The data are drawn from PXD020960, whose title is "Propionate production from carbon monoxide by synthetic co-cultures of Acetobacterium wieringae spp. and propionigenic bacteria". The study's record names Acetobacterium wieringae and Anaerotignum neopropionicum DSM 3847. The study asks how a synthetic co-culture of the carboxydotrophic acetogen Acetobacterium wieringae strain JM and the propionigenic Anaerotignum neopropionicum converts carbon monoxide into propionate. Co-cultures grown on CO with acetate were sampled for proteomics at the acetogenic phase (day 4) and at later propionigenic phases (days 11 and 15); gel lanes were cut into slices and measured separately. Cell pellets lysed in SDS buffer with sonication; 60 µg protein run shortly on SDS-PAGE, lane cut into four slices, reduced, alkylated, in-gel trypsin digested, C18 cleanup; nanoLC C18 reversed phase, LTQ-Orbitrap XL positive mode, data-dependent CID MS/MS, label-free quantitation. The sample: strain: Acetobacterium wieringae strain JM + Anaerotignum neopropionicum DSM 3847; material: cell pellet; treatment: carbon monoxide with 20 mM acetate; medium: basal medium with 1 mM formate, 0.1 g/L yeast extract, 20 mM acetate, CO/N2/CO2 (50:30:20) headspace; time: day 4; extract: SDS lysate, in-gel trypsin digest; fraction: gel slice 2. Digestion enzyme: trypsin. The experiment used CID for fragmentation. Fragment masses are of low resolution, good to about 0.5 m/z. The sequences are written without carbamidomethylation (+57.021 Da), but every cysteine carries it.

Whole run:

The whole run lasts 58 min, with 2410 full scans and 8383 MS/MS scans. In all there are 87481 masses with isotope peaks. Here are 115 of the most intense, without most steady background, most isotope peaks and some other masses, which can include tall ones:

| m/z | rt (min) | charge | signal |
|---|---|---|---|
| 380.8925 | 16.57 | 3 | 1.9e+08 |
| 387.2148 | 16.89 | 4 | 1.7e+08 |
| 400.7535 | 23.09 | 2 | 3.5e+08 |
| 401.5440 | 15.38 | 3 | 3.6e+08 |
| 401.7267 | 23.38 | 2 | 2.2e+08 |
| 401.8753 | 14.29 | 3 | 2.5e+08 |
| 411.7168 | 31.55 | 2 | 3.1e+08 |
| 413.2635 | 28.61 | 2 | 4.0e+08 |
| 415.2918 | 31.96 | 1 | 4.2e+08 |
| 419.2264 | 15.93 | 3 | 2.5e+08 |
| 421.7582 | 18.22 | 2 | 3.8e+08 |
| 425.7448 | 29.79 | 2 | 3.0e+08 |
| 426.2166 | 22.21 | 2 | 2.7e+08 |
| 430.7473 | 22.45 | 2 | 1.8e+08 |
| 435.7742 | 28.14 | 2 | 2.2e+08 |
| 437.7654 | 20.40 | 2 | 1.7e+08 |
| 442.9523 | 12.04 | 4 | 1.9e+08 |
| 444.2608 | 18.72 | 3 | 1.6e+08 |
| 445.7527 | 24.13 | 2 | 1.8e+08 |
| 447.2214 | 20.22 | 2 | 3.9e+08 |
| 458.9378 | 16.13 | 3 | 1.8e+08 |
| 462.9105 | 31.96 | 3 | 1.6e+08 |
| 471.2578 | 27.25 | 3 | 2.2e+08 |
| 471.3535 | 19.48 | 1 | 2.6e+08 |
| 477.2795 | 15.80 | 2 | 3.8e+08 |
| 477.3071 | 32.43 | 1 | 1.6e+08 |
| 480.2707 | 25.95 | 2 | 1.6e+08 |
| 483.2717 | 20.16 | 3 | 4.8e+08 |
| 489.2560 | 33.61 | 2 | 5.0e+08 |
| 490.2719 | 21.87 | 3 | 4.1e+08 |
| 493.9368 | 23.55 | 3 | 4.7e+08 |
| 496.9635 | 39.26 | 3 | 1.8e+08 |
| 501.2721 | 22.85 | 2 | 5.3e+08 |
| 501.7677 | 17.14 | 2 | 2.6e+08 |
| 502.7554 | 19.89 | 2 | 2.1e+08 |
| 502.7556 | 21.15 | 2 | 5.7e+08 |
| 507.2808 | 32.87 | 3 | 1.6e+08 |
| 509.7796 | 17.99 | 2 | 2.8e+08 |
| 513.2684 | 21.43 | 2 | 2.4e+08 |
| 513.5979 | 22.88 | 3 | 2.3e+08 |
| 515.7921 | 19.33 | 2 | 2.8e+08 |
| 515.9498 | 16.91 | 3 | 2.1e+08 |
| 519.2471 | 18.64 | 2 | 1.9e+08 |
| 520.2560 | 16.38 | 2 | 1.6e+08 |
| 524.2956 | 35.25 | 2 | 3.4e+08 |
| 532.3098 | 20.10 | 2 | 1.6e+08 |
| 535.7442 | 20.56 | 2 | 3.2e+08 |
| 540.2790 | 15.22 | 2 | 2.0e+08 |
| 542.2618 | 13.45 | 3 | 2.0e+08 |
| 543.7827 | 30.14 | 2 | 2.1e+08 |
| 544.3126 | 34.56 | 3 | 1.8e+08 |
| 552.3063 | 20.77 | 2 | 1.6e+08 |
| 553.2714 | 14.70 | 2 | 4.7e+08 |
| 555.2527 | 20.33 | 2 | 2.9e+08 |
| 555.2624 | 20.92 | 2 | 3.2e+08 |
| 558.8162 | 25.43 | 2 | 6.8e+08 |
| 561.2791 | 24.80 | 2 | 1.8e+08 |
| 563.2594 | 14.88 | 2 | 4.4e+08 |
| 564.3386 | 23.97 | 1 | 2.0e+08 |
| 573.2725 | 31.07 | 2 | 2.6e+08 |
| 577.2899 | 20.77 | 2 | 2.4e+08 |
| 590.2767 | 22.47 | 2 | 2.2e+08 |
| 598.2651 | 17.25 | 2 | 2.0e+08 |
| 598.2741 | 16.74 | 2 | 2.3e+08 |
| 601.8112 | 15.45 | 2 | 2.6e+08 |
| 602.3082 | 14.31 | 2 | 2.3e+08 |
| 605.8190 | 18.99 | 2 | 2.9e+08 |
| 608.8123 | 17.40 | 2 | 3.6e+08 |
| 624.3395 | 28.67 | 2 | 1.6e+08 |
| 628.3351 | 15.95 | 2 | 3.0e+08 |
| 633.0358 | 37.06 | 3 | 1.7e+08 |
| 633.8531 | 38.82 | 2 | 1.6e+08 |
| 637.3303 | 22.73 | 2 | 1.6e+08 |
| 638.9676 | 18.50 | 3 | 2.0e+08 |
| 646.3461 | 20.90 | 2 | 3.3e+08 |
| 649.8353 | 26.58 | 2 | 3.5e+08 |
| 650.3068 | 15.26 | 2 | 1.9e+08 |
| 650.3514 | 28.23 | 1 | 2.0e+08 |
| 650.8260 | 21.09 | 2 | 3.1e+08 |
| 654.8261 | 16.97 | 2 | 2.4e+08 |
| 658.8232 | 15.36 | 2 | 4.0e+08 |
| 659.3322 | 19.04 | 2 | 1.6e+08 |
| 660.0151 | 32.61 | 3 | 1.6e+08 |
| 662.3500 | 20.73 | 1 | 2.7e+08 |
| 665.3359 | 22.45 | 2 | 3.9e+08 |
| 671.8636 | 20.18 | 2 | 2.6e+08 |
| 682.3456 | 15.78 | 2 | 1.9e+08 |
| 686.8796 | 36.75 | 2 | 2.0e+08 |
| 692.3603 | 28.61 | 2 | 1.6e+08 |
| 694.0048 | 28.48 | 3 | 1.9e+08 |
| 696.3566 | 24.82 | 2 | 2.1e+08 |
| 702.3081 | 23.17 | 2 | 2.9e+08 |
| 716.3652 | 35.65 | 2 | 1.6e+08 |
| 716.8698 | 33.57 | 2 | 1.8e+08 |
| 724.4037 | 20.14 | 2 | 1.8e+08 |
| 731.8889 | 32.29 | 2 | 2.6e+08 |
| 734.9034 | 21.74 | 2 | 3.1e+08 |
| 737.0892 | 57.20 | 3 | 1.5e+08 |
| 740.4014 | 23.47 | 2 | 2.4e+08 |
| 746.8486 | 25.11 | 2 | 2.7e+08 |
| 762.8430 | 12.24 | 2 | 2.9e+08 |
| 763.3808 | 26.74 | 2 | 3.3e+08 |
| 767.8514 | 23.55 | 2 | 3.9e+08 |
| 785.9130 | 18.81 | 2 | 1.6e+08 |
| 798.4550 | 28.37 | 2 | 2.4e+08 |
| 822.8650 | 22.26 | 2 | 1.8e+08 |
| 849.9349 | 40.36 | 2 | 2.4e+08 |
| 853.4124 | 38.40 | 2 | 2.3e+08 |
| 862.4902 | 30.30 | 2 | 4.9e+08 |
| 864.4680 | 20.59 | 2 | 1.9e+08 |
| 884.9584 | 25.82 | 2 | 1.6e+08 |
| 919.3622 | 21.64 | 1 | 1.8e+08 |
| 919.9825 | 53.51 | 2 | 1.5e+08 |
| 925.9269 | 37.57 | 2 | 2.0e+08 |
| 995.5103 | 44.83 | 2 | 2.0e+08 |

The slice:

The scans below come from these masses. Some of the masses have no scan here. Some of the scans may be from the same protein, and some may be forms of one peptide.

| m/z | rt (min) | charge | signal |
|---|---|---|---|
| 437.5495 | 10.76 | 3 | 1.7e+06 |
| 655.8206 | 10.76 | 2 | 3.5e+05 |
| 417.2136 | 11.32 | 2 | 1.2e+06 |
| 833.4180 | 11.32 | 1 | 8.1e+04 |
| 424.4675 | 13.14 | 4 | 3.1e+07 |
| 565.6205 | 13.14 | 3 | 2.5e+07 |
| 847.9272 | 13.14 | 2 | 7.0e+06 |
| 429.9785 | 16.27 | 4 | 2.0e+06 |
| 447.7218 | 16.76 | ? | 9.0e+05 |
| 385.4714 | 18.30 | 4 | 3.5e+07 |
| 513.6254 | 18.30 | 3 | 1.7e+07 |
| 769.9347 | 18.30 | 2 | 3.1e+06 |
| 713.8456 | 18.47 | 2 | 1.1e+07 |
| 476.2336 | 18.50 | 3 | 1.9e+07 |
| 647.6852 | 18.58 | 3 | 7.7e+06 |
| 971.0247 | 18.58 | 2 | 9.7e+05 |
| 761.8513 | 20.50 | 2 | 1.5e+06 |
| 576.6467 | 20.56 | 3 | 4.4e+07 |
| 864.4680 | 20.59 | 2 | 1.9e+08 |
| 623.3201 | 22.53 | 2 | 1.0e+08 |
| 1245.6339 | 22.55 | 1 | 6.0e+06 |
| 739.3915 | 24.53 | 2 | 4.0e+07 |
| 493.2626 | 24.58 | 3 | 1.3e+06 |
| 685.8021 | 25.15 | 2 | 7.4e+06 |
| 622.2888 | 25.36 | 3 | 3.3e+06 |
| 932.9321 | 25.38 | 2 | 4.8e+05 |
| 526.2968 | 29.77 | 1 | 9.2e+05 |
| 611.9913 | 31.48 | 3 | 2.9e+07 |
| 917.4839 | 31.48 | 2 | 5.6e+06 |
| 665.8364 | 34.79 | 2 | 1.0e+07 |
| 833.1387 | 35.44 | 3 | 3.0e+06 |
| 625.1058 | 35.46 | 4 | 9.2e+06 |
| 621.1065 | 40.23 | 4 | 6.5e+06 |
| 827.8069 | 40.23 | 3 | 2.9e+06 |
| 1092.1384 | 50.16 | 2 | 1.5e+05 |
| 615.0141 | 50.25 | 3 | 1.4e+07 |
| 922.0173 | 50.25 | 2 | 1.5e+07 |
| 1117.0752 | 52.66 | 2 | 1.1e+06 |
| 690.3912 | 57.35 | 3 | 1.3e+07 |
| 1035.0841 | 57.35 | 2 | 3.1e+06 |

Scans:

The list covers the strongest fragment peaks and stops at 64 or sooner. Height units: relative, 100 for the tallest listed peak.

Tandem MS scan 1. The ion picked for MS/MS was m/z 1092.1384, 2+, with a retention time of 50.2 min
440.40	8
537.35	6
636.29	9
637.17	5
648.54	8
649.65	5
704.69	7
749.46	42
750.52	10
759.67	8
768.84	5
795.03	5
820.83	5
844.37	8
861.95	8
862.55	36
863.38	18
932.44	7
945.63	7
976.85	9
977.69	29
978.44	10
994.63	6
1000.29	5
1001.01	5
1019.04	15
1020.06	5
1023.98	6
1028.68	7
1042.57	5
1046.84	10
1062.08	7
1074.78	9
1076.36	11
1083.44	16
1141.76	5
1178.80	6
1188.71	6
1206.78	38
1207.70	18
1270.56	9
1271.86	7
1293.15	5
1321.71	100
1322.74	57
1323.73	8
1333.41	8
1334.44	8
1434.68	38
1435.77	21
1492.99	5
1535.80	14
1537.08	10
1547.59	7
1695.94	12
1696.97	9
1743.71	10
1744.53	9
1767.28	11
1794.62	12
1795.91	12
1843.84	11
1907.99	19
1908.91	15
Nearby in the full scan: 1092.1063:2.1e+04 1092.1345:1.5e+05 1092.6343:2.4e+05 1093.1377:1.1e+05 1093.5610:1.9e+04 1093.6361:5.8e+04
Marked peaks:
* 648.54 = y5
* 862.55 = y7
* 1076.36 = y9
* 1333.41 = y12
* 1434.68 = y13
* 1547.59 = y14
* 1743.71 = y16
* 1000.29 = y18++
* 440.40 = b4
* 537.35 = b5
* 636.29 = b6
* 994.63 = b10
* 1206.78 = b12
* 1321.71 = b13
* 1535.80 = b15
* 1695.94 = b16
* 1907.99 = b18
* 1019.04 = b19++
* 844.37 = y7-H2O
* 1188.71 = b12-H2O
* 1178.80 = a12
* 749.46 = b7 or y6
* 977.69 = y8 or b10-NH3
* 863.38 = y7 isotope
* 1207.70 = b12 isotope
* 1322.74 = b13 isotope
* 1334.44 = y12 isotope
* 1435.77 = y13 isotope
* 1696.97 = b16 isotope
* 1744.53 = y16 isotope
* 1908.91 = b18 isotope
Assignment: ALRVPVITGSLVDLTCVLEK
Confidence in the match: 0.90

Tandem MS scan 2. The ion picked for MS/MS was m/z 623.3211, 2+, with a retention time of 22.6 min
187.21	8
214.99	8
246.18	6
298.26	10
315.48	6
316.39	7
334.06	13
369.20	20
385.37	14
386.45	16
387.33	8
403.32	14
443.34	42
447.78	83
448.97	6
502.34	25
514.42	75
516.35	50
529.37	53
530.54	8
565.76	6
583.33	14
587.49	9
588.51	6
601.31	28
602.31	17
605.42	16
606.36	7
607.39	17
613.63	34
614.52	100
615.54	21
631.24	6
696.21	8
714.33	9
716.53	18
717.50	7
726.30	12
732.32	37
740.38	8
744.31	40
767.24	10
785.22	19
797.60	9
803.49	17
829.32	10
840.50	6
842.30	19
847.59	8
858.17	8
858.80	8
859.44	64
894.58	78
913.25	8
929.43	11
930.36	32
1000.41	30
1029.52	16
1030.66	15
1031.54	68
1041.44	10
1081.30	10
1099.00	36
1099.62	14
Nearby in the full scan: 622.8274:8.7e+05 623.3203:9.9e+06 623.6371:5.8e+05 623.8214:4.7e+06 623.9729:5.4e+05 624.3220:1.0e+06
Marked peaks:
* 246.18 = y2
* 502.34 = y5
* 859.44 = y8
* 930.36 = y9
* 1031.54 = y10
* 516.35 = y10++
* 565.76 = y11++
* 214.99 = b2
* 631.24 = b6
* 929.43 = b9
* 1000.41 = b10
* 1099.62 = b11
* 298.26 = b3-H2O
* 369.20 = b4-H2O
* 726.30 = b7-H2O
* 840.50 = b8-H2O
* 187.21 = a2
* 744.31 = b7 or y7
* 614.52 = precursor-H2O++
Assignment: DVTADEINAAVK
Confidence in the match: 0.99

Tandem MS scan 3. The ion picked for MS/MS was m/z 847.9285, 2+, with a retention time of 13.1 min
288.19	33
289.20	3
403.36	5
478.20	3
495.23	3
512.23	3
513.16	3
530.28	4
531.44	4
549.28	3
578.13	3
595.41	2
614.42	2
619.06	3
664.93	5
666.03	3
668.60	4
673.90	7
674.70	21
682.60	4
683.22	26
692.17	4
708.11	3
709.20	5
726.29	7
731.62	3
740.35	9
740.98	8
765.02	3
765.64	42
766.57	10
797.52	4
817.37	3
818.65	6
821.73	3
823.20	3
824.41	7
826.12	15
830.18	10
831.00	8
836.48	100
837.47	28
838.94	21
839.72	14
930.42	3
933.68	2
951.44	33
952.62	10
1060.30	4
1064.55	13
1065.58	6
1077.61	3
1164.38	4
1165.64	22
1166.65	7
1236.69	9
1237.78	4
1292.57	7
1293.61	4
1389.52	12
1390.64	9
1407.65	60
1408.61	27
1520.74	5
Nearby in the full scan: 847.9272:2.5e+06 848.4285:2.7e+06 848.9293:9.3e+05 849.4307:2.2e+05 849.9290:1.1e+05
Marked peaks:
* 288.19 = y2
* 403.36 = y3
* 531.44 = y4
* 765.64 = y6
* 836.48 = y7
* 951.44 = y8
* 1064.55 = y9
* 1165.64 = y10
* 1236.69 = y11
* 619.06 = y11++
* 683.22 = y12++
* 740.35 = y13++
* 797.52 = y14++
* 530.28 = b5
* 930.42 = b9
* 1292.57 = b12
* 1407.65 = b13
* 1520.74 = b14
* 512.23 = b5-H2O
* 726.29 = b7-H2O
* 1389.52 = b13-H2O
* 838.94 = precursor-H2O++
* 766.57 = y6 isotope
* 837.47 = y7 isotope
* 952.62 = y8 isotope
* 1065.58 = y9 isotope
* 1166.65 = y10 isotope
* 1237.78 = y11 isotope
* 1293.61 = b12 isotope
* 1408.61 = b13 isotope
Assignment: TNDQATLDAPHKDLR
Confidence in the match: 0.99

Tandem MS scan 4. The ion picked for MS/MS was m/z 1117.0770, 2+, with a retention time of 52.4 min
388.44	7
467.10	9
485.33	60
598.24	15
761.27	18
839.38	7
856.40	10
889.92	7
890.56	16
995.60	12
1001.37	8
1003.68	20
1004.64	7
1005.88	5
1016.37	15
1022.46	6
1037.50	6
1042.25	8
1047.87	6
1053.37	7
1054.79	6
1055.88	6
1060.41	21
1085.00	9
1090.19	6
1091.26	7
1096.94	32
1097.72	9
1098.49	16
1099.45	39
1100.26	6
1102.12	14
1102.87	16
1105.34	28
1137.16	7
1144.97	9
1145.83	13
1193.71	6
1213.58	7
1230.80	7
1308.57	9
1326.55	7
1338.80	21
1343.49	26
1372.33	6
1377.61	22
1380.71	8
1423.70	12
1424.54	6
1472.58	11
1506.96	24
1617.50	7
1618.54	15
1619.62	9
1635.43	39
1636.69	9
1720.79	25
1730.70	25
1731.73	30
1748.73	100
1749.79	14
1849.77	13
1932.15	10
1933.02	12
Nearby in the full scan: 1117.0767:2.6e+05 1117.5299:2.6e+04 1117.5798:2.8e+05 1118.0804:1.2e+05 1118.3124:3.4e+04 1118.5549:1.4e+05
Marked peaks:
* 485.33 = y5
* 598.24 = y6
* 761.27 = y7
* 890.56 = y8
* 1377.61 = y12
* 1720.79 = y15
* 1849.77 = y16
* 1060.41 = y19++
* 856.40 = b8
* 1343.49 = b12
* 1472.58 = b13
* 1635.43 = b14
* 1748.73 = b15
* 467.10 = y5-H2O
* 1098.49 = y10-H2O
* 839.38 = b8-NH3
* 1099.45 = b10-H2O
* 1213.58 = b11-NH3
* 1326.55 = b12-NH3
* 1617.50 = b14-H2O
* 1618.54 = b14-NH3
* 1730.70 = b15-H2O
* 1731.73 = b15-NH3
* 1003.68 = y18++ or y9
* 1749.79 = b15 isotope
Assignment: NIGVETLENM(ox)IIEYLPSPGK
Confidence in the match: 0.99

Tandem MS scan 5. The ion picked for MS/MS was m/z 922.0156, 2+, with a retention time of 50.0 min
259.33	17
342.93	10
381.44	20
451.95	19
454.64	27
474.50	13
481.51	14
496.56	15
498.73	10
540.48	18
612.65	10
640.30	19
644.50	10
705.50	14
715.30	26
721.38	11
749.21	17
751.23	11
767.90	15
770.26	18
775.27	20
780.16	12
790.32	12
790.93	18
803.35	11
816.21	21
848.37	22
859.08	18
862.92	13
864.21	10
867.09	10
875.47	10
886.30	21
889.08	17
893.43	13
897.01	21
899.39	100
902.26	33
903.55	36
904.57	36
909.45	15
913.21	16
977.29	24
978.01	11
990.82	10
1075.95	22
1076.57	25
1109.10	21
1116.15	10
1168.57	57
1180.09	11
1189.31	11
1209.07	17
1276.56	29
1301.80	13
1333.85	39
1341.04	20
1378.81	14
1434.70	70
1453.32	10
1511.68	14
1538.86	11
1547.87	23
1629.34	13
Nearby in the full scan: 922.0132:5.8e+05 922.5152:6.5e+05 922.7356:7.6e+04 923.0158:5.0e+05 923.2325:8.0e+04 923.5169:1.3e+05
Compared with scan 1, the neutral mass is about 340.25 Da lighter. The peaks in common include that scan's y9, y12, y13 and y14.
Marked peaks:
* 749.21 = y6
* 977.29 = y8
* 1076.57 = y9
* 1276.56 = y11
* 1333.85 = y12
* 1434.70 = y13
* 1547.87 = y14
* 848.37 = b9-H2O
* 913.21 = precursor-H2O++
Assignment: VPVITGSLVDLTCVLEK
Confidence in the match: 0.99

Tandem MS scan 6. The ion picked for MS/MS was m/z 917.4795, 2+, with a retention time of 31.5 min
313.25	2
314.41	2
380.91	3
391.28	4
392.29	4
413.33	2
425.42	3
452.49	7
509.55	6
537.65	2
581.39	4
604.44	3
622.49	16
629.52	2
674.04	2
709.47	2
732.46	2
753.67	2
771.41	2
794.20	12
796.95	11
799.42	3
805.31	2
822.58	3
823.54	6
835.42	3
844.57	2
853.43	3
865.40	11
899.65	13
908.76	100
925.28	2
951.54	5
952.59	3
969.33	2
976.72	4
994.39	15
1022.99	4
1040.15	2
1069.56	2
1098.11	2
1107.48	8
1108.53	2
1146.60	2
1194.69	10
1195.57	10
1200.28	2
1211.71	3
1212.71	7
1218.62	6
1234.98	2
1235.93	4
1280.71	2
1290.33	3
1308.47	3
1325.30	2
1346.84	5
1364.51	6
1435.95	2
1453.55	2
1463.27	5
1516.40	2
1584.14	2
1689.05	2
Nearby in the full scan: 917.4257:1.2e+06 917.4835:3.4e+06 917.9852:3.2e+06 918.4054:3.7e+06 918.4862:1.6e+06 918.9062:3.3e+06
Marked peaks:
* 509.55 = y5
* 622.49 = y6
* 794.20 = y8
* 865.40 = y9
* 994.39 = y10
* 1107.48 = y11
* 732.46 = y14++
* 796.95 = y15++
* 853.43 = y16++
* 1212.71 = b11
* 604.44 = y6-H2O
* 1218.62 = y12-NH3
* 1346.84 = y13-H2O
* 1689.05 = y16-NH3
* 581.39 = b5-H2O
* 822.58 = b7-H2O
* 823.54 = b7-NH3
* 951.54 = b8-H2O
* 1194.69 = b11-H2O
* 1195.57 = b11-NH3
* 908.76 = precursor-H2O++
* 1108.53 = y11 isotope
Assignment: QIEVEKLEAGDIGAFSK
Confidence in the match: 0.99

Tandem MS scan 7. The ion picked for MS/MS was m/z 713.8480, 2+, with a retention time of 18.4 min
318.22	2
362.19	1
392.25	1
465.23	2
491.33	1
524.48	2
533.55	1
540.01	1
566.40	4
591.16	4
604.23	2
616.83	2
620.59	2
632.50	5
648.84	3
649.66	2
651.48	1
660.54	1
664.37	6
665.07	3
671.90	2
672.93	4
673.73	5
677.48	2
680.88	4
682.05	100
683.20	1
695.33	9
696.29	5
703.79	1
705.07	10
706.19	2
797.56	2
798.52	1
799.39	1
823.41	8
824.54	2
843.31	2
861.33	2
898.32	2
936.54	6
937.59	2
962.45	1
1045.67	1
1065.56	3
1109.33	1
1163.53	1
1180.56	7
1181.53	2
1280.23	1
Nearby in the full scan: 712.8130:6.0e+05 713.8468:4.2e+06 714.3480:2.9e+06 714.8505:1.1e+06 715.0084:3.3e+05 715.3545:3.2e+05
Marked peaks:
* 566.40 = y5
* 695.33 = y6
* 823.41 = y7
* 936.54 = y8
* 1065.56 = y9
* 1180.56 = y10
* 664.37 = y11++
* 861.33 = b7
* 962.45 = b8
* 705.07 = precursor-H2O++
* 696.29 = y6 isotope
* 824.54 = y7 isotope
* 937.59 = y8 isotope
* 1181.53 = y10 isotope
Assignment: VM(ox)DELKETFGNK
Confidence in the match: 0.99

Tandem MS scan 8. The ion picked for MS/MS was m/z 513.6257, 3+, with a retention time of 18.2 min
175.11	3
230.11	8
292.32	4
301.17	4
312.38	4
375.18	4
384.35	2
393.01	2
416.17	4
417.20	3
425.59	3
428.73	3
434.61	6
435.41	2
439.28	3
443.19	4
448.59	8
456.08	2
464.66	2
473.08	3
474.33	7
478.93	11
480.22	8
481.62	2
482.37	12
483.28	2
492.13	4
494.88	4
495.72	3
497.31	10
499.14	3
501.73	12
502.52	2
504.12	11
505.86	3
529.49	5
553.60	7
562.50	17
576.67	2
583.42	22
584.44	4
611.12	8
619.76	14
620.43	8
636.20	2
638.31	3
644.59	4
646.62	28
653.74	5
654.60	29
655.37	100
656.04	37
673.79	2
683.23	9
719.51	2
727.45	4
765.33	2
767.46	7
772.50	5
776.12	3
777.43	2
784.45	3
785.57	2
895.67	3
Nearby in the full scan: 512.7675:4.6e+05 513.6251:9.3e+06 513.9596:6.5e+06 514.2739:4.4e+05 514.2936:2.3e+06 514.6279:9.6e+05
Marked peaks:
* 175.11 = y1
* 312.38 = y2
* 482.37 = y4
* 583.42 = y5
* 654.60 = y6
* 767.46 = y7
* 895.67 = y8
* 448.59 = y8++
* 505.86 = y9++
* 562.50 = y10++
* 619.76 = y11++
* 655.37 = y12++
* 719.51 = y13++
* 480.22 = y13+++
* 230.11 = b2
* 301.17 = b3
* 416.17 = b4
* 772.50 = b7
* 478.93 = b9++
* 683.23 = b13++
* 646.62 = y12-H2O++
* 483.28 = y4 isotope
* 584.44 = y5 isotope
Assignment: TKADIDKLATGLHR
Confidence in the match: 0.99

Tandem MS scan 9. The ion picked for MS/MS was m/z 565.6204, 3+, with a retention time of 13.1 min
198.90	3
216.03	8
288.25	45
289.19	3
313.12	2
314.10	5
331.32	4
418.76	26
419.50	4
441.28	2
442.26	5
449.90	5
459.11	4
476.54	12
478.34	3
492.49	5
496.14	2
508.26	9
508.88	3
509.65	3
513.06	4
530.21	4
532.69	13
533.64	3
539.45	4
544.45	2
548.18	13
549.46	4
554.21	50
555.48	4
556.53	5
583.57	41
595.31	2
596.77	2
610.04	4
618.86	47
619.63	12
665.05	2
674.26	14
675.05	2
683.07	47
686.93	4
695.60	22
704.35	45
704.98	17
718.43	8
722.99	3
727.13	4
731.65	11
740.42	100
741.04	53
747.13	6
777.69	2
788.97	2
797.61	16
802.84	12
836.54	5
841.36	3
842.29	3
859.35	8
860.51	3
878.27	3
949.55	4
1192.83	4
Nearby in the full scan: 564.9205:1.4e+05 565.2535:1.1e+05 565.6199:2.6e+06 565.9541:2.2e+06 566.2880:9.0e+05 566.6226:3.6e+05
The same neutral mass as scan 3, in a different charge state and at about the same time. The peaks in common include scan 3's b5, y2, y7, y11++, y12++, y13++ and y14++.
Marked peaks:
* 288.25 = y2
* 836.54 = y7
* 418.76 = y7++
* 476.54 = y8++
* 532.69 = y9++
* 583.57 = y10++
* 618.86 = y11++
* 683.07 = y12++
* 740.42 = y13++
* 797.61 = y14++
* 216.03 = b2
* 459.11 = b4
* 530.21 = b5
* 859.35 = b8
* 704.35 = b13++
* 731.65 = y13-H2O++
* 313.12 = b3-H2O
* 314.10 = b3-NH3
* 841.36 = b8-H2O
* 695.60 = b13-H2O++
* 674.26 = y12-H2O++ or y12-NH3++
* 860.51 = b8 isotope
Assignment: TNDQATLDAPHKDLR
Confidence in the match: 0.99

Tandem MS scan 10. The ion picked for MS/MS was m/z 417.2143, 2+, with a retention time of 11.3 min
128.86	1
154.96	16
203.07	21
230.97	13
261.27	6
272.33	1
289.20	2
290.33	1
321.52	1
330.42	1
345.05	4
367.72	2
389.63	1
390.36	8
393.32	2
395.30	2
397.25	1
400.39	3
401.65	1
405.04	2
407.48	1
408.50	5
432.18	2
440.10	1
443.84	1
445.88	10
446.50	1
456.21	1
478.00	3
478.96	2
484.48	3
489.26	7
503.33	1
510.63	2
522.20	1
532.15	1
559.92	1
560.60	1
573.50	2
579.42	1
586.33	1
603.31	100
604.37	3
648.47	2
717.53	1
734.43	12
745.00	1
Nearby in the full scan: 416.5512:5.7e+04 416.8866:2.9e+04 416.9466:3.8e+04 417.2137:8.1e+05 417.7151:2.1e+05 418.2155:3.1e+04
Marked peaks:
* 261.27 = y3
* 390.36 = y4
* 489.26 = y5
* 603.31 = y6
* 734.43 = y7
* 367.72 = y7++
* 230.97 = b2
* 345.05 = b3
* 203.07 = a2
* 604.37 = y6 isotope
Assignment: VMNVEGGK
Confidence in the match: 0.99

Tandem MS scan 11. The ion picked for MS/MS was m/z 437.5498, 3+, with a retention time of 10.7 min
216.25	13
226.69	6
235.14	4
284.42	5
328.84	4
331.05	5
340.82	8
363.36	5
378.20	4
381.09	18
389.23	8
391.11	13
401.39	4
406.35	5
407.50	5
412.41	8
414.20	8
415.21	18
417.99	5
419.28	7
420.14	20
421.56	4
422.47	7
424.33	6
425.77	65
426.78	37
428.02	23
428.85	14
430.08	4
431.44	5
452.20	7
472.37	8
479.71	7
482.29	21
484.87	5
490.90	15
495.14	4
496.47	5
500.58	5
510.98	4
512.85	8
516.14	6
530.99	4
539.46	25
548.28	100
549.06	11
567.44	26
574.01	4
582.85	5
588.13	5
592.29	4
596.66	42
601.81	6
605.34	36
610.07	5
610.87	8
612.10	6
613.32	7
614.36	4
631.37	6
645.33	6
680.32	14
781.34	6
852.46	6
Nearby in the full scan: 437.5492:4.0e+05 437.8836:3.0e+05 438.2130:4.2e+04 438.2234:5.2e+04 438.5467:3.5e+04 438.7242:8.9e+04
Relative to scan 9, the neutral mass is about 384.21 Da lighter. The peaks in common include that scan's b2. Shifted by that mass, divided by the ion's charge: that scan's y7 to 452.20 (y4 here), y9++ to 340.82 (y6++ here), y10++ to 391.11 (y7++ here), y12++ to 490.90 (y9++ here), y13++ to 548.28 (y10++ here).
Marked peaks:
* 381.09 = y3
* 452.20 = y4
* 567.44 = y5
* 680.32 = y6
* 340.82 = y6++
* 781.34 = y7
* 391.11 = y7++
* 852.46 = y8
* 490.90 = y9++
* 548.28 = y10++
* 605.34 = y11++
* 216.25 = b2
* 331.05 = b3
* 631.37 = b6
* 582.85 = b11++
* 539.46 = y10-H2O++
Assignment: TNDQATLDAPHK
Confidence in the match: 0.99

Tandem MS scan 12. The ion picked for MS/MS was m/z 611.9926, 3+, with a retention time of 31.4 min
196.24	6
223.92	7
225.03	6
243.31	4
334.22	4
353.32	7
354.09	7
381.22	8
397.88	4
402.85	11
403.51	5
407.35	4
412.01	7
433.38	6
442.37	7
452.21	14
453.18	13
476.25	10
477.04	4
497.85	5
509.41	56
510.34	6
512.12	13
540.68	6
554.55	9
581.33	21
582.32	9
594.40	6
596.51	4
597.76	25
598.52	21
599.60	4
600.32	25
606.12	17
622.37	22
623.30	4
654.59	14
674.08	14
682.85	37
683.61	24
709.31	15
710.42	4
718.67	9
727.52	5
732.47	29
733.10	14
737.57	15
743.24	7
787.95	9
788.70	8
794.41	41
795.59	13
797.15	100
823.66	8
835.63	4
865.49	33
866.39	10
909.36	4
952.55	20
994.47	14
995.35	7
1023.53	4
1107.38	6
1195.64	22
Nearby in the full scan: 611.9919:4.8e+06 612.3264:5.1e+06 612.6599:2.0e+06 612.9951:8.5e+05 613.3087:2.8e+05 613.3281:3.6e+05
Same neutral mass as scan 6, in a different charge state and at about the same time. Recurring here: that scan's y5, y6, y8, y9, y10, y14++ and y15++.
Marked peaks:
* 381.22 = y3
* 452.21 = y4
* 509.41 = y5
* 622.37 = y6
* 794.41 = y8
* 397.88 = y8++
* 865.49 = y9
* 433.38 = y9++
* 994.47 = y10
* 497.85 = y10++
* 554.55 = y11++
* 682.85 = y13++
* 732.47 = y14++
* 797.15 = y15++
* 674.08 = y13-H2O++
* 787.95 = y15-H2O++
* 354.09 = b3-NH3
* 581.33 = b5-H2O
* 709.31 = b6-H2O
* 952.55 = b8-NH3
* 476.25 = b8-H2O++
* 1023.53 = b9-NH3
* 1195.64 = b11-NH3
* 597.76 = b11-H2O++
* 654.59 = b12-H2O++
* 835.63 = b16-H2O++
* 606.12 = precursor-H2O+++
* 510.34 = y5 isotope
* 623.30 = y6 isotope
* 795.59 = y8 isotope
* 866.39 = y9 isotope
* 995.35 = y10 isotope
Assignment: QIEVEKLEAGDIGAFSK
Confidence in the match: 0.99

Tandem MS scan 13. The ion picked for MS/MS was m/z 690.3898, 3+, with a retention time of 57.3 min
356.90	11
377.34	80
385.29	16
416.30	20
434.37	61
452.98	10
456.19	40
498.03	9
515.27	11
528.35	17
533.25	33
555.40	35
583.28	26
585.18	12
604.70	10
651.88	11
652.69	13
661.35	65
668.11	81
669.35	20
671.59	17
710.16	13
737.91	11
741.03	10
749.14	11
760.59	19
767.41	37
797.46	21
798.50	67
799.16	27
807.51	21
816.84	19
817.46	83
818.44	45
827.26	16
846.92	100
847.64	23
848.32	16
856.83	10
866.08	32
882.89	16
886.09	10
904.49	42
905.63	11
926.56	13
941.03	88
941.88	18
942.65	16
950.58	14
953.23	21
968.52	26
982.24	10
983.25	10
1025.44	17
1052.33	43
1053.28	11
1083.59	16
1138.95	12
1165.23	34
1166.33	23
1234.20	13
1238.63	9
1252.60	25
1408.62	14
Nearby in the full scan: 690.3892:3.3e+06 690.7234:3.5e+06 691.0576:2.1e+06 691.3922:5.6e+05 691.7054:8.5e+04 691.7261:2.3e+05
Marked peaks:
* 377.34 = y3
* 434.37 = y4
* 533.25 = y5
* 661.35 = y6
* 817.46 = y8
* 904.49 = y9
* 452.98 = y9++
* 651.88 = y13++
* 807.51 = y16++
* 856.83 = y17++
* 456.19 = b5
* 555.40 = b6
* 668.11 = b7
* 767.41 = b8
* 1052.33 = b11
* 583.28 = b12++
* 1252.60 = b13
* 1408.62 = b15
* 846.92 = b18++
* 515.27 = y5-H2O
* 905.63 = y9 isotope
* 1053.28 = b11 isotope
Assignment: VADAVVIVVDALSGVQVGTEK
Confidence in the match: 0.99

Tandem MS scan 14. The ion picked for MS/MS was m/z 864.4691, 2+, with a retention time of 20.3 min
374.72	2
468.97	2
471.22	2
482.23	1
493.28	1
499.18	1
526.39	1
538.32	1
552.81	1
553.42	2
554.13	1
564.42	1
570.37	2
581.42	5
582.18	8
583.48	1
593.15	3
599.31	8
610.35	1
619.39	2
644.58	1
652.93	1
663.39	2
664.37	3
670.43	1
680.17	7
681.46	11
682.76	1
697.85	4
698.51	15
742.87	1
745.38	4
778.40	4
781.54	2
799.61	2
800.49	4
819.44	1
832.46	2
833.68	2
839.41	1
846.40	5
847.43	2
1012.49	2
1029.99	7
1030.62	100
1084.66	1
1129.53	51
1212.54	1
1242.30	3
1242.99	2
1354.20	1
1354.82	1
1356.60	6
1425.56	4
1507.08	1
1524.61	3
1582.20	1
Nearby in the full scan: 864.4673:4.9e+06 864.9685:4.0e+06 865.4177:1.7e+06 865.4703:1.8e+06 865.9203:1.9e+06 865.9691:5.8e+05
Marked peaks:
* 745.38 = y9
* 832.46 = y10
* 1030.62 = y12
* 1129.53 = y13
* 1356.60 = y15
* 599.31 = b6
* 698.51 = b7
* 1425.56 = b16
* 1524.61 = b17
* 581.42 = b6-H2O
* 582.18 = b6-NH3
* 680.17 = b7-H2O
* 681.46 = b7-NH3
Assignment: TAAQNIVPTSTGAAAAVGK
Confidence in the match: 0.99

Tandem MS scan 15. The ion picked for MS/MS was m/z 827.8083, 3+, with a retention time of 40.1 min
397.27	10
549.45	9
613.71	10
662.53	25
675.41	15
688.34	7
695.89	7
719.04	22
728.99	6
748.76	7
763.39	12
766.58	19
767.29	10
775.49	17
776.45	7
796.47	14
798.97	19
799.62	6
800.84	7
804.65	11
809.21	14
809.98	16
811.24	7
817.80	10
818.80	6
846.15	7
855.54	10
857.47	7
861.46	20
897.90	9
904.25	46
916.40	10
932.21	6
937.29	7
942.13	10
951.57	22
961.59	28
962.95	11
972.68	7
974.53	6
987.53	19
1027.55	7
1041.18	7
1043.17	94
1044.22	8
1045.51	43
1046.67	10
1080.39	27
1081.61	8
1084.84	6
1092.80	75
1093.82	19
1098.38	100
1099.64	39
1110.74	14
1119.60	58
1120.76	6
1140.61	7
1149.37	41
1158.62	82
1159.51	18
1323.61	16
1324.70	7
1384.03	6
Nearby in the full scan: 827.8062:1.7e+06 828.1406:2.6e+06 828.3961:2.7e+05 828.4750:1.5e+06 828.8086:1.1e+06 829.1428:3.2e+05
Marked peaks:
* 688.34 = y6
* 775.49 = y7
* 1098.38 = y10
* 613.71 = y11++
* 1323.61 = y12
* 662.53 = y12++
* 719.04 = y13++
* 904.25 = y16++
* 961.59 = y17++
* 1043.17 = y18++
* 695.89 = y18+++
* 1092.80 = y19++
* 728.99 = y19+++
* 1149.37 = y20++
* 766.58 = y20+++
* 798.97 = y21+++
* 397.27 = b4
* 675.41 = b6
* 916.40 = b8
* 1045.51 = b9
* 1158.62 = b10
* 897.90 = b16++
* 962.95 = b17++
* 1119.60 = b20++
* 1027.55 = b9-H2O
* 1110.74 = b20-H2O++
* 776.45 = y7 isotope
* 1046.67 = b9 isotope
* 1159.51 = b10 isotope
* 1324.70 = y12 isotope
Assignment: SPIVYDKIELPKPIISMAIEPK
Confidence in the match: 0.99

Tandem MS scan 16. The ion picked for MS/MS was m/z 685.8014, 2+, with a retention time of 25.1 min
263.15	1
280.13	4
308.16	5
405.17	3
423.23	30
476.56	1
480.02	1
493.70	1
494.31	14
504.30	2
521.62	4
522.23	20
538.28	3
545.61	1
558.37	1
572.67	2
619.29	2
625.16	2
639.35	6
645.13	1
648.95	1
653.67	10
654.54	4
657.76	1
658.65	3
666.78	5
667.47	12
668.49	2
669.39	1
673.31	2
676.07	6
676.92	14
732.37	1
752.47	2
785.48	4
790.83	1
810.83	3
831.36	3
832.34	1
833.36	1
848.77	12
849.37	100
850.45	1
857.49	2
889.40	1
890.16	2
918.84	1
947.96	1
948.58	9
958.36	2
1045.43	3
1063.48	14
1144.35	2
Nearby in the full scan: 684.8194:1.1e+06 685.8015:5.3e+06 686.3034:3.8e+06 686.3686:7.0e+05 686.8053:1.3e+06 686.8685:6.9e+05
Marked peaks:
* 538.28 = y4
* 639.35 = y5
* 849.37 = y7
* 948.58 = y8
* 1063.48 = y9
* 308.16 = b2
* 522.23 = b4
* 831.36 = y7-H2O
* 1045.43 = y9-H2O
* 405.17 = b3-H2O
* 280.13 = a2
* 494.31 = a4
* 423.23 = b3 or y3
* 676.92 = precursor-H2O++
* 832.34 = y7-H2O isotope
* 850.45 = y7 isotope
Assignment: CFDVPITDEM(ox)K
Confidence in the match: 0.99

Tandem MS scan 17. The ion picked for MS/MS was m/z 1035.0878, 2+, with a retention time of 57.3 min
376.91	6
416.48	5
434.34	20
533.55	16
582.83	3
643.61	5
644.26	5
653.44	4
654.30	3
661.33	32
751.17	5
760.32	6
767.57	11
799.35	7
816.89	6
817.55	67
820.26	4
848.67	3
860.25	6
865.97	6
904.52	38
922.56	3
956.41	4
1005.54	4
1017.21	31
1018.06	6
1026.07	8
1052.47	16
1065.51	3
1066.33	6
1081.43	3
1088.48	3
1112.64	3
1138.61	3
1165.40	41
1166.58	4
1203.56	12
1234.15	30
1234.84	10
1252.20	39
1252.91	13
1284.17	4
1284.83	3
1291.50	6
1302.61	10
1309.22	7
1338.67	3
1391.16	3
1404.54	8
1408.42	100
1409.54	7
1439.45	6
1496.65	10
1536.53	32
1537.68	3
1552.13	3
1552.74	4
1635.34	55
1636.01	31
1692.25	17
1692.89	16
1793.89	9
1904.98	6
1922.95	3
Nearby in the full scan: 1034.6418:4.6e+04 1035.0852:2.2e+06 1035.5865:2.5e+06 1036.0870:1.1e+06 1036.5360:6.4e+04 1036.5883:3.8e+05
The same neutral mass as scan 13, in a different charge state and at about the same time. Recurring here: scan 13's b8, b11, b13, y4, y5, y6, y8 and y9.
Marked peaks:
* 434.34 = y4
* 533.55 = y5
* 661.33 = y6
* 760.32 = y7
* 817.55 = y8
* 904.52 = y9
* 1017.21 = y10
* 1088.48 = y11
* 1203.56 = y12
* 1302.61 = y13
* 767.57 = b8
* 1052.47 = b11
* 1165.40 = b12
* 1252.91 = b13
* 1536.53 = b16
* 1636.01 = b17
* 1692.89 = b18
* 1793.89 = b19
* 1922.95 = b20
* 644.26 = y6-NH3
* 799.35 = y8-H2O
* 1496.65 = y15-H2O
* 1234.84 = b13-H2O
* 1904.98 = b20-H2O
* 1026.07 = precursor-H2O++
* 1018.06 = y10 isotope
* 1166.58 = b12 isotope
* 1537.68 = b16 isotope
Assignment: VADAVVIVVDALSGVQVGTEK
Confidence in the match: 0.90

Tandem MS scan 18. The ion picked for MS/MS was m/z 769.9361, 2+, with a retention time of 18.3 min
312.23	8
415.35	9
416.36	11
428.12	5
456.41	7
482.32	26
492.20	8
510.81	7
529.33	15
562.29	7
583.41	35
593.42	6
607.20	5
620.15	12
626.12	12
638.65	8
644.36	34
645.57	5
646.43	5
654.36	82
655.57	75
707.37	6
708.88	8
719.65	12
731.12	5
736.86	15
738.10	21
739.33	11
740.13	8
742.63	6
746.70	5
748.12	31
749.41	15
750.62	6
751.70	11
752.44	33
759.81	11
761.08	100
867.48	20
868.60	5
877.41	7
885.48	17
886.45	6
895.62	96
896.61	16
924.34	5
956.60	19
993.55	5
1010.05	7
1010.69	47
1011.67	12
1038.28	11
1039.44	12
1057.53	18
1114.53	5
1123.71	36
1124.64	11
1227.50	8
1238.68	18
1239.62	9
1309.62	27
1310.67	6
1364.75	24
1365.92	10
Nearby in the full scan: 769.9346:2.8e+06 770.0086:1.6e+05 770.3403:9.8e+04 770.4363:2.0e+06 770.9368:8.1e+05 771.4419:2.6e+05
Same neutral mass as scan 8, at another charge and at about the same time. The peaks in common include that scan's y2, y4, y5, y6, y8, y10++, y11++ and y13++.
Marked peaks:
* 312.23 = y2
* 482.32 = y4
* 583.41 = y5
* 654.36 = y6
* 895.62 = y8
* 1010.69 = y9
* 1123.71 = y10
* 562.29 = y10++
* 1238.68 = y11
* 620.15 = y11++
* 1309.62 = y12
* 719.65 = y13++
* 416.36 = b4
* 529.33 = b5
* 644.36 = b6
* 885.48 = b8
* 956.60 = b9
* 1057.53 = b10
* 1114.53 = b11
* 1364.75 = b13
* 749.41 = y7-H2O
* 993.55 = y9-NH3
* 646.43 = y12-H2O++
* 867.48 = b8-H2O
* 761.08 = precursor-H2O++
* 886.45 = b8 isotope
* 896.61 = y8 isotope
* 1011.67 = y9 isotope
* 1124.64 = y10 isotope
* 1239.62 = y11 isotope
* 1310.67 = y12 isotope
* 1365.92 = b13 isotope
Assignment: TKADIDKLATGLHR
Confidence in the match: 0.99

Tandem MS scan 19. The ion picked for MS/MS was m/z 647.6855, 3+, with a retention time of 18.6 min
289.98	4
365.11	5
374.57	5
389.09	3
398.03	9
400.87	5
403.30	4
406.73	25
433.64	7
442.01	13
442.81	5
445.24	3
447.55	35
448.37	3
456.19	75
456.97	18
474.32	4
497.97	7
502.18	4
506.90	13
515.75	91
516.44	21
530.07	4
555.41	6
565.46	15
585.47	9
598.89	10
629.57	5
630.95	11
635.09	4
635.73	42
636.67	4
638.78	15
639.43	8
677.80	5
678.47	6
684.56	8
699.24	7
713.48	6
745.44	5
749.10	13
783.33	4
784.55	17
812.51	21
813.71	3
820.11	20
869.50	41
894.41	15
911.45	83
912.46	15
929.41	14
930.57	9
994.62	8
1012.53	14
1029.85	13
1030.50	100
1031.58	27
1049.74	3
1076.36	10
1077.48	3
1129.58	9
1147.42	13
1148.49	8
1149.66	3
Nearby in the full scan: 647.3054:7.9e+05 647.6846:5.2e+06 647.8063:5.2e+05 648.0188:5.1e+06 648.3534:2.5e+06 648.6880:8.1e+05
Against scan 14, the neutral mass is about 213.11 Da heavier. Recurring here: scan 14's y9, y12 and y13. Shifted by that mass: scan 14's b6 to 812.51 (b8 here), b7 to 911.45 (b9 here).
Marked peaks:
* 445.24 = y5
* 745.44 = y9
* 1030.50 = y12
* 515.75 = y12++
* 1129.58 = y13
* 565.46 = y13++
* 585.47 = b6
* 699.24 = b7
* 812.51 = b8
* 406.73 = b8++
* 911.45 = b9
* 456.19 = b9++
* 555.41 = b11++
* 598.89 = b12++
* 677.80 = b14++
* 713.48 = b15++
* 749.10 = b16++
* 784.55 = b17++
* 820.11 = b18++
* 869.50 = b19++
* 1012.53 = y12-H2O
* 506.90 = y12-H2O++
* 894.41 = b9-NH3
* 912.46 = b9 isotope
* 1031.58 = y12 isotope
Assignment: GRTAAQNIVPTSTGAAAAVGK
Confidence in the match: 0.90

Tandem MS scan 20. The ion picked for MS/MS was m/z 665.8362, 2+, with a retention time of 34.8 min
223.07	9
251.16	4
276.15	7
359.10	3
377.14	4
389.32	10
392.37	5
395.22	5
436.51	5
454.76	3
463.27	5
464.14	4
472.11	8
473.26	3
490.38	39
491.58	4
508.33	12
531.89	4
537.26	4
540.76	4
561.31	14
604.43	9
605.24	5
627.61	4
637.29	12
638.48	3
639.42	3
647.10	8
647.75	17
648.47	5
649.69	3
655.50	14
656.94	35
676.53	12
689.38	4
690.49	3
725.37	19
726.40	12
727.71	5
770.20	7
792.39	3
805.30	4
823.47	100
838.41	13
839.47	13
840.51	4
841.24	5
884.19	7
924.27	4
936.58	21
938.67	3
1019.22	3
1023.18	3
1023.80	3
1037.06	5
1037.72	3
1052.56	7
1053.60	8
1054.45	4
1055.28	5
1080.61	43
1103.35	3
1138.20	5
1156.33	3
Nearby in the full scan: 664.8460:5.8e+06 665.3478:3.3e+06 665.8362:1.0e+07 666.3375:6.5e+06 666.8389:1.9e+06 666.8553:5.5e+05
Marked peaks:
* 276.15 = y2
* 389.32 = y3
* 490.38 = y4
* 561.31 = y5
* 676.53 = y6
* 823.47 = y7
* 936.58 = y8
* 1080.61 = y10
* 251.16 = b2
* 395.22 = b4
* 508.33 = b5
* 655.50 = b6
* 377.14 = b4-H2O
* 637.29 = b6-H2O
* 223.07 = a2
* 656.94 = precursor-H2O++
* 491.58 = y4 isotope
* 638.48 = b6-H2O isotope
Assignment: SYGSLFDATLTR
Confidence in the match: 0.99

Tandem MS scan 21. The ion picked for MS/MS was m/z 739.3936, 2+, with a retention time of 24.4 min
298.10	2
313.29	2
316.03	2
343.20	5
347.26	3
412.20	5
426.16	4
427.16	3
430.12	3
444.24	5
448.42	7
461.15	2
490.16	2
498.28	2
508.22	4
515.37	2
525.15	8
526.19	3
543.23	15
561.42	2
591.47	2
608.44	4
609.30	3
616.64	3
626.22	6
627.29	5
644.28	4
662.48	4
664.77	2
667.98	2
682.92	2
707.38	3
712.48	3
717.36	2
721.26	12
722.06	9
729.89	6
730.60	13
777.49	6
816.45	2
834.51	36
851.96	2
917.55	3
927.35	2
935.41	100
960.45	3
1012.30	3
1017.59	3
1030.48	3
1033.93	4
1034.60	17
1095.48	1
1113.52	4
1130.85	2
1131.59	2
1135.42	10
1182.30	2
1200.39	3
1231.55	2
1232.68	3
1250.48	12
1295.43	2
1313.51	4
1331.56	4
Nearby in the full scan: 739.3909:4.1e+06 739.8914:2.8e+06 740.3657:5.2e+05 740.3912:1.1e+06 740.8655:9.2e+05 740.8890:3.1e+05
Marked peaks:
* 347.26 = y3
* 448.42 = y4
* 561.42 = y5
* 662.48 = y6
* 777.49 = y7
* 834.51 = y8
* 935.41 = y9
* 1034.60 = y10
* 1135.42 = y11
* 1250.48 = y12
* 682.92 = y13++
* 343.20 = b3
* 444.24 = b4
* 543.23 = b5
* 1030.48 = b10
* 1131.59 = b11
* 1331.56 = b13
* 1017.59 = y10-NH3
* 1232.68 = y12-H2O
* 426.16 = b4-H2O
* 525.15 = b5-H2O
* 1113.52 = b11-H2O
* 730.60 = precursor-H2O++
Assignment: LNDTVTGDTLTSIK
Confidence in the match: 0.99

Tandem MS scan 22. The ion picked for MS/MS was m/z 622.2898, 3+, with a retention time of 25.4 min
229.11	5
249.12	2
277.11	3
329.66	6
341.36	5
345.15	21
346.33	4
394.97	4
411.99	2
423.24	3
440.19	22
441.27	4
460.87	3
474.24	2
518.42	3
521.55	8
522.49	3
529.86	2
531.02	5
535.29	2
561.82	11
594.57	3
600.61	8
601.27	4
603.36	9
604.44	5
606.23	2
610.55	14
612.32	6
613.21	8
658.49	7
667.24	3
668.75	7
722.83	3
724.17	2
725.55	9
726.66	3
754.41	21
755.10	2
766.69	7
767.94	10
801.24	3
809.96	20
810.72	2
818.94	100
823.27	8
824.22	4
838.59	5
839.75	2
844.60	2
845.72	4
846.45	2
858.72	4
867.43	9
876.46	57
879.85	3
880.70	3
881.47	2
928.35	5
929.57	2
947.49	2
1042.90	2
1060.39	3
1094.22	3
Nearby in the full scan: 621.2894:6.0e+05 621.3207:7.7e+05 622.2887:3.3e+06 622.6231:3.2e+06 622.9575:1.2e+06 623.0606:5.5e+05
Marked peaks:
* 658.49 = y5
* 518.42 = y8++
* 561.82 = y9++
* 754.41 = y13++
* 818.94 = y14++
* 876.46 = y15++
* 229.11 = b2
* 809.96 = y14-H2O++
* 867.43 = y15-H2O++
* 612.32 = b6-H2O
* 613.21 = b6-NH3
* 725.55 = y12++ or b7-H2O
Assignment: IDEGNTLSDFDPEEKR
Confidence in the match: 0.99

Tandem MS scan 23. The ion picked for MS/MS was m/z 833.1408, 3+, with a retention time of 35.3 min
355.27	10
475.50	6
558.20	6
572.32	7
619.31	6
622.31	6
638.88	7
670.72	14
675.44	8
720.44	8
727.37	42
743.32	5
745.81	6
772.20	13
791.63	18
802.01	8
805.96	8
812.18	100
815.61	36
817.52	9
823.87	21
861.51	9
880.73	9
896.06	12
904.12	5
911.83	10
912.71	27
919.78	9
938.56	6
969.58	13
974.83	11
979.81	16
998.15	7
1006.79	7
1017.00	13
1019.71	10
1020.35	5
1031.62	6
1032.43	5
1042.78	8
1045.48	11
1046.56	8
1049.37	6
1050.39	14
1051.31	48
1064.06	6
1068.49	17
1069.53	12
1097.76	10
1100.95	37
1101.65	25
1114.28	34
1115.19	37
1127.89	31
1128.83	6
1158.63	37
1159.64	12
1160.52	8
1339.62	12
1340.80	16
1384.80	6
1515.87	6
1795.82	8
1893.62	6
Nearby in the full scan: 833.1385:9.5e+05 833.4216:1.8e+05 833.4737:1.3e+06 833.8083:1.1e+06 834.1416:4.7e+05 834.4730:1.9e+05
Relative to scan 15, the neutral mass is about 16.00 Da heavier. Recurring here: that scan's b6, b9 and b10. Shifted by that mass, divided by the ion's charge: scan 15's b20++ to 1127.89, y10 to 1114.28, y12 to 1339.62, y12++ to 670.72, y13++ to 727.37.
Marked peaks:
* 1114.28 = y10
* 622.31 = y11++
* 1339.62 = y12
* 670.72 = y12++
* 727.37 = y13++
* 791.63 = y14++
* 911.83 = y16++
* 969.58 = y17++
* 1051.31 = y18++
* 1100.95 = y19++
* 675.44 = b6
* 1045.48 = b9
* 1158.63 = b10
* 1006.79 = b18++
* 1127.89 = b20++
* 355.27 = y3-H2O
* 619.31 = b11-H2O++
* 1046.56 = b9 isotope
* 1159.64 = b10 isotope
Assignment: SPIVYDKIELPKPIISM(ox)AIEPK
Confidence in the match: 0.99

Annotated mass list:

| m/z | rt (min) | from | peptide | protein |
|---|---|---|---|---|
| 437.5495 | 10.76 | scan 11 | TNDQATLDAPHK | gap |
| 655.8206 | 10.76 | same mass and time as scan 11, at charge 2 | TNDQATLDAPHK | gap |
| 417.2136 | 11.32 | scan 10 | VMNVEGGK | gap |
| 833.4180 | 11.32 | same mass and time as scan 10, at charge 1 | VMNVEGGK | gap |
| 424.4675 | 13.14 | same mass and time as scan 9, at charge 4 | TNDQATLDAPHKDLR | gap |
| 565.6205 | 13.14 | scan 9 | TNDQATLDAPHKDLR | gap |
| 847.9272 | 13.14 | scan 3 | TNDQATLDAPHKDLR | gap |
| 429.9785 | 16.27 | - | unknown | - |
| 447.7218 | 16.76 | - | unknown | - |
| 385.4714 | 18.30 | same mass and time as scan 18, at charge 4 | TKADIDKLATGLHR | fusA |
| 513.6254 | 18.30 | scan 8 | TKADIDKLATGLHR | fusA |
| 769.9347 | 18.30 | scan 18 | TKADIDKLATGLHR | fusA |
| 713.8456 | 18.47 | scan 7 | VM(ox)DELKETFGNK | fusA |
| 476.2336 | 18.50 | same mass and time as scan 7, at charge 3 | VM(ox)DELKETFGNK | fusA |
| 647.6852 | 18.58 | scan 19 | GRTAAQNIVPTSTGAAAAVGK | gap |
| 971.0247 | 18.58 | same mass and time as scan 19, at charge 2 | GRTAAQNIVPTSTGAAAAVGK | gap |
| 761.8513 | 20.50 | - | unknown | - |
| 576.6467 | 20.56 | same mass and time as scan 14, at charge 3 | TAAQNIVPTSTGAAAAVGK | gap |
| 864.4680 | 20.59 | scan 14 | TAAQNIVPTSTGAAAAVGK | gap |
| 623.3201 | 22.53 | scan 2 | DVTADEINAAVK | gap |
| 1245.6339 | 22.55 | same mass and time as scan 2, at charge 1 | DVTADEINAAVK | gap |
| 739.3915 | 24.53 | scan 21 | LNDTVTGDTLTSIK | fusA |
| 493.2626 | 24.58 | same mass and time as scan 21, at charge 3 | LNDTVTGDTLTSIK | fusA |
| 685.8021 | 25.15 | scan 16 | CFDVPITDEM(ox)K | fusA |
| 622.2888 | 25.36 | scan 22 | IDEGNTLSDFDPEEKR | fusA |
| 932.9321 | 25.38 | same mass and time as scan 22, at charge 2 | IDEGNTLSDFDPEEKR | fusA |
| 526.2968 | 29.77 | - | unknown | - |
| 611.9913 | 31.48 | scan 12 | QIEVEKLEAGDIGAFSK | fusA |
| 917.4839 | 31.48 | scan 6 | QIEVEKLEAGDIGAFSK | fusA |
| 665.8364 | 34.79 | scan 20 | SYGSLFDATLTR | gap |
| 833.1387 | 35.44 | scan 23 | SPIVYDKIELPKPIISM(ox)AIEPK | fusA |
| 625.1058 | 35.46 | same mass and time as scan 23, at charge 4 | SPIVYDKIELPKPIISM(ox)AIEPK | fusA |
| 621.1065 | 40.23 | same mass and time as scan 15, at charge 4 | SPIVYDKIELPKPIISMAIEPK | fusA |
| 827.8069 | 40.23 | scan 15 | SPIVYDKIELPKPIISMAIEPK | fusA |
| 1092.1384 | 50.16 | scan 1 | ALRVPVITGSLVDLTCVLEK | gap |
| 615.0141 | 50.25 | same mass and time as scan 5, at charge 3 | VPVITGSLVDLTCVLEK | gap |
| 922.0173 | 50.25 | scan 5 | VPVITGSLVDLTCVLEK | gap |
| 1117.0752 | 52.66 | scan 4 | NIGVETLENM(ox)IIEYLPSPGK | fusA |
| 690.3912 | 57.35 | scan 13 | VADAVVIVVDALSGVQVGTEK | fusA |
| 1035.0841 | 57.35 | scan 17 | VADAVVIVVDALSGVQVGTEK | fusA |

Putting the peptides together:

- Scans 1, 2, 3, 5, 9, 10, 11, 14, 19 and 20: 9 peptides of Glyceraldehyde-3-phosphate dehydrogenase (gap, A0A5D0WNV3). These scans cover residues 182-196, 198-218, 231-262 and 285-304 of its 334 residues.
- Scans 4, 6, 7, 8, 12, 13, 15, 16, 17, 18, 21, 22 and 23: 9 peptides of Elongation factor G (fusA, A0A5D0WND1). These scans cover residues 42-57, 97-117, 146-157, 190-200, 260-279 and 358-424 of its 693 residues.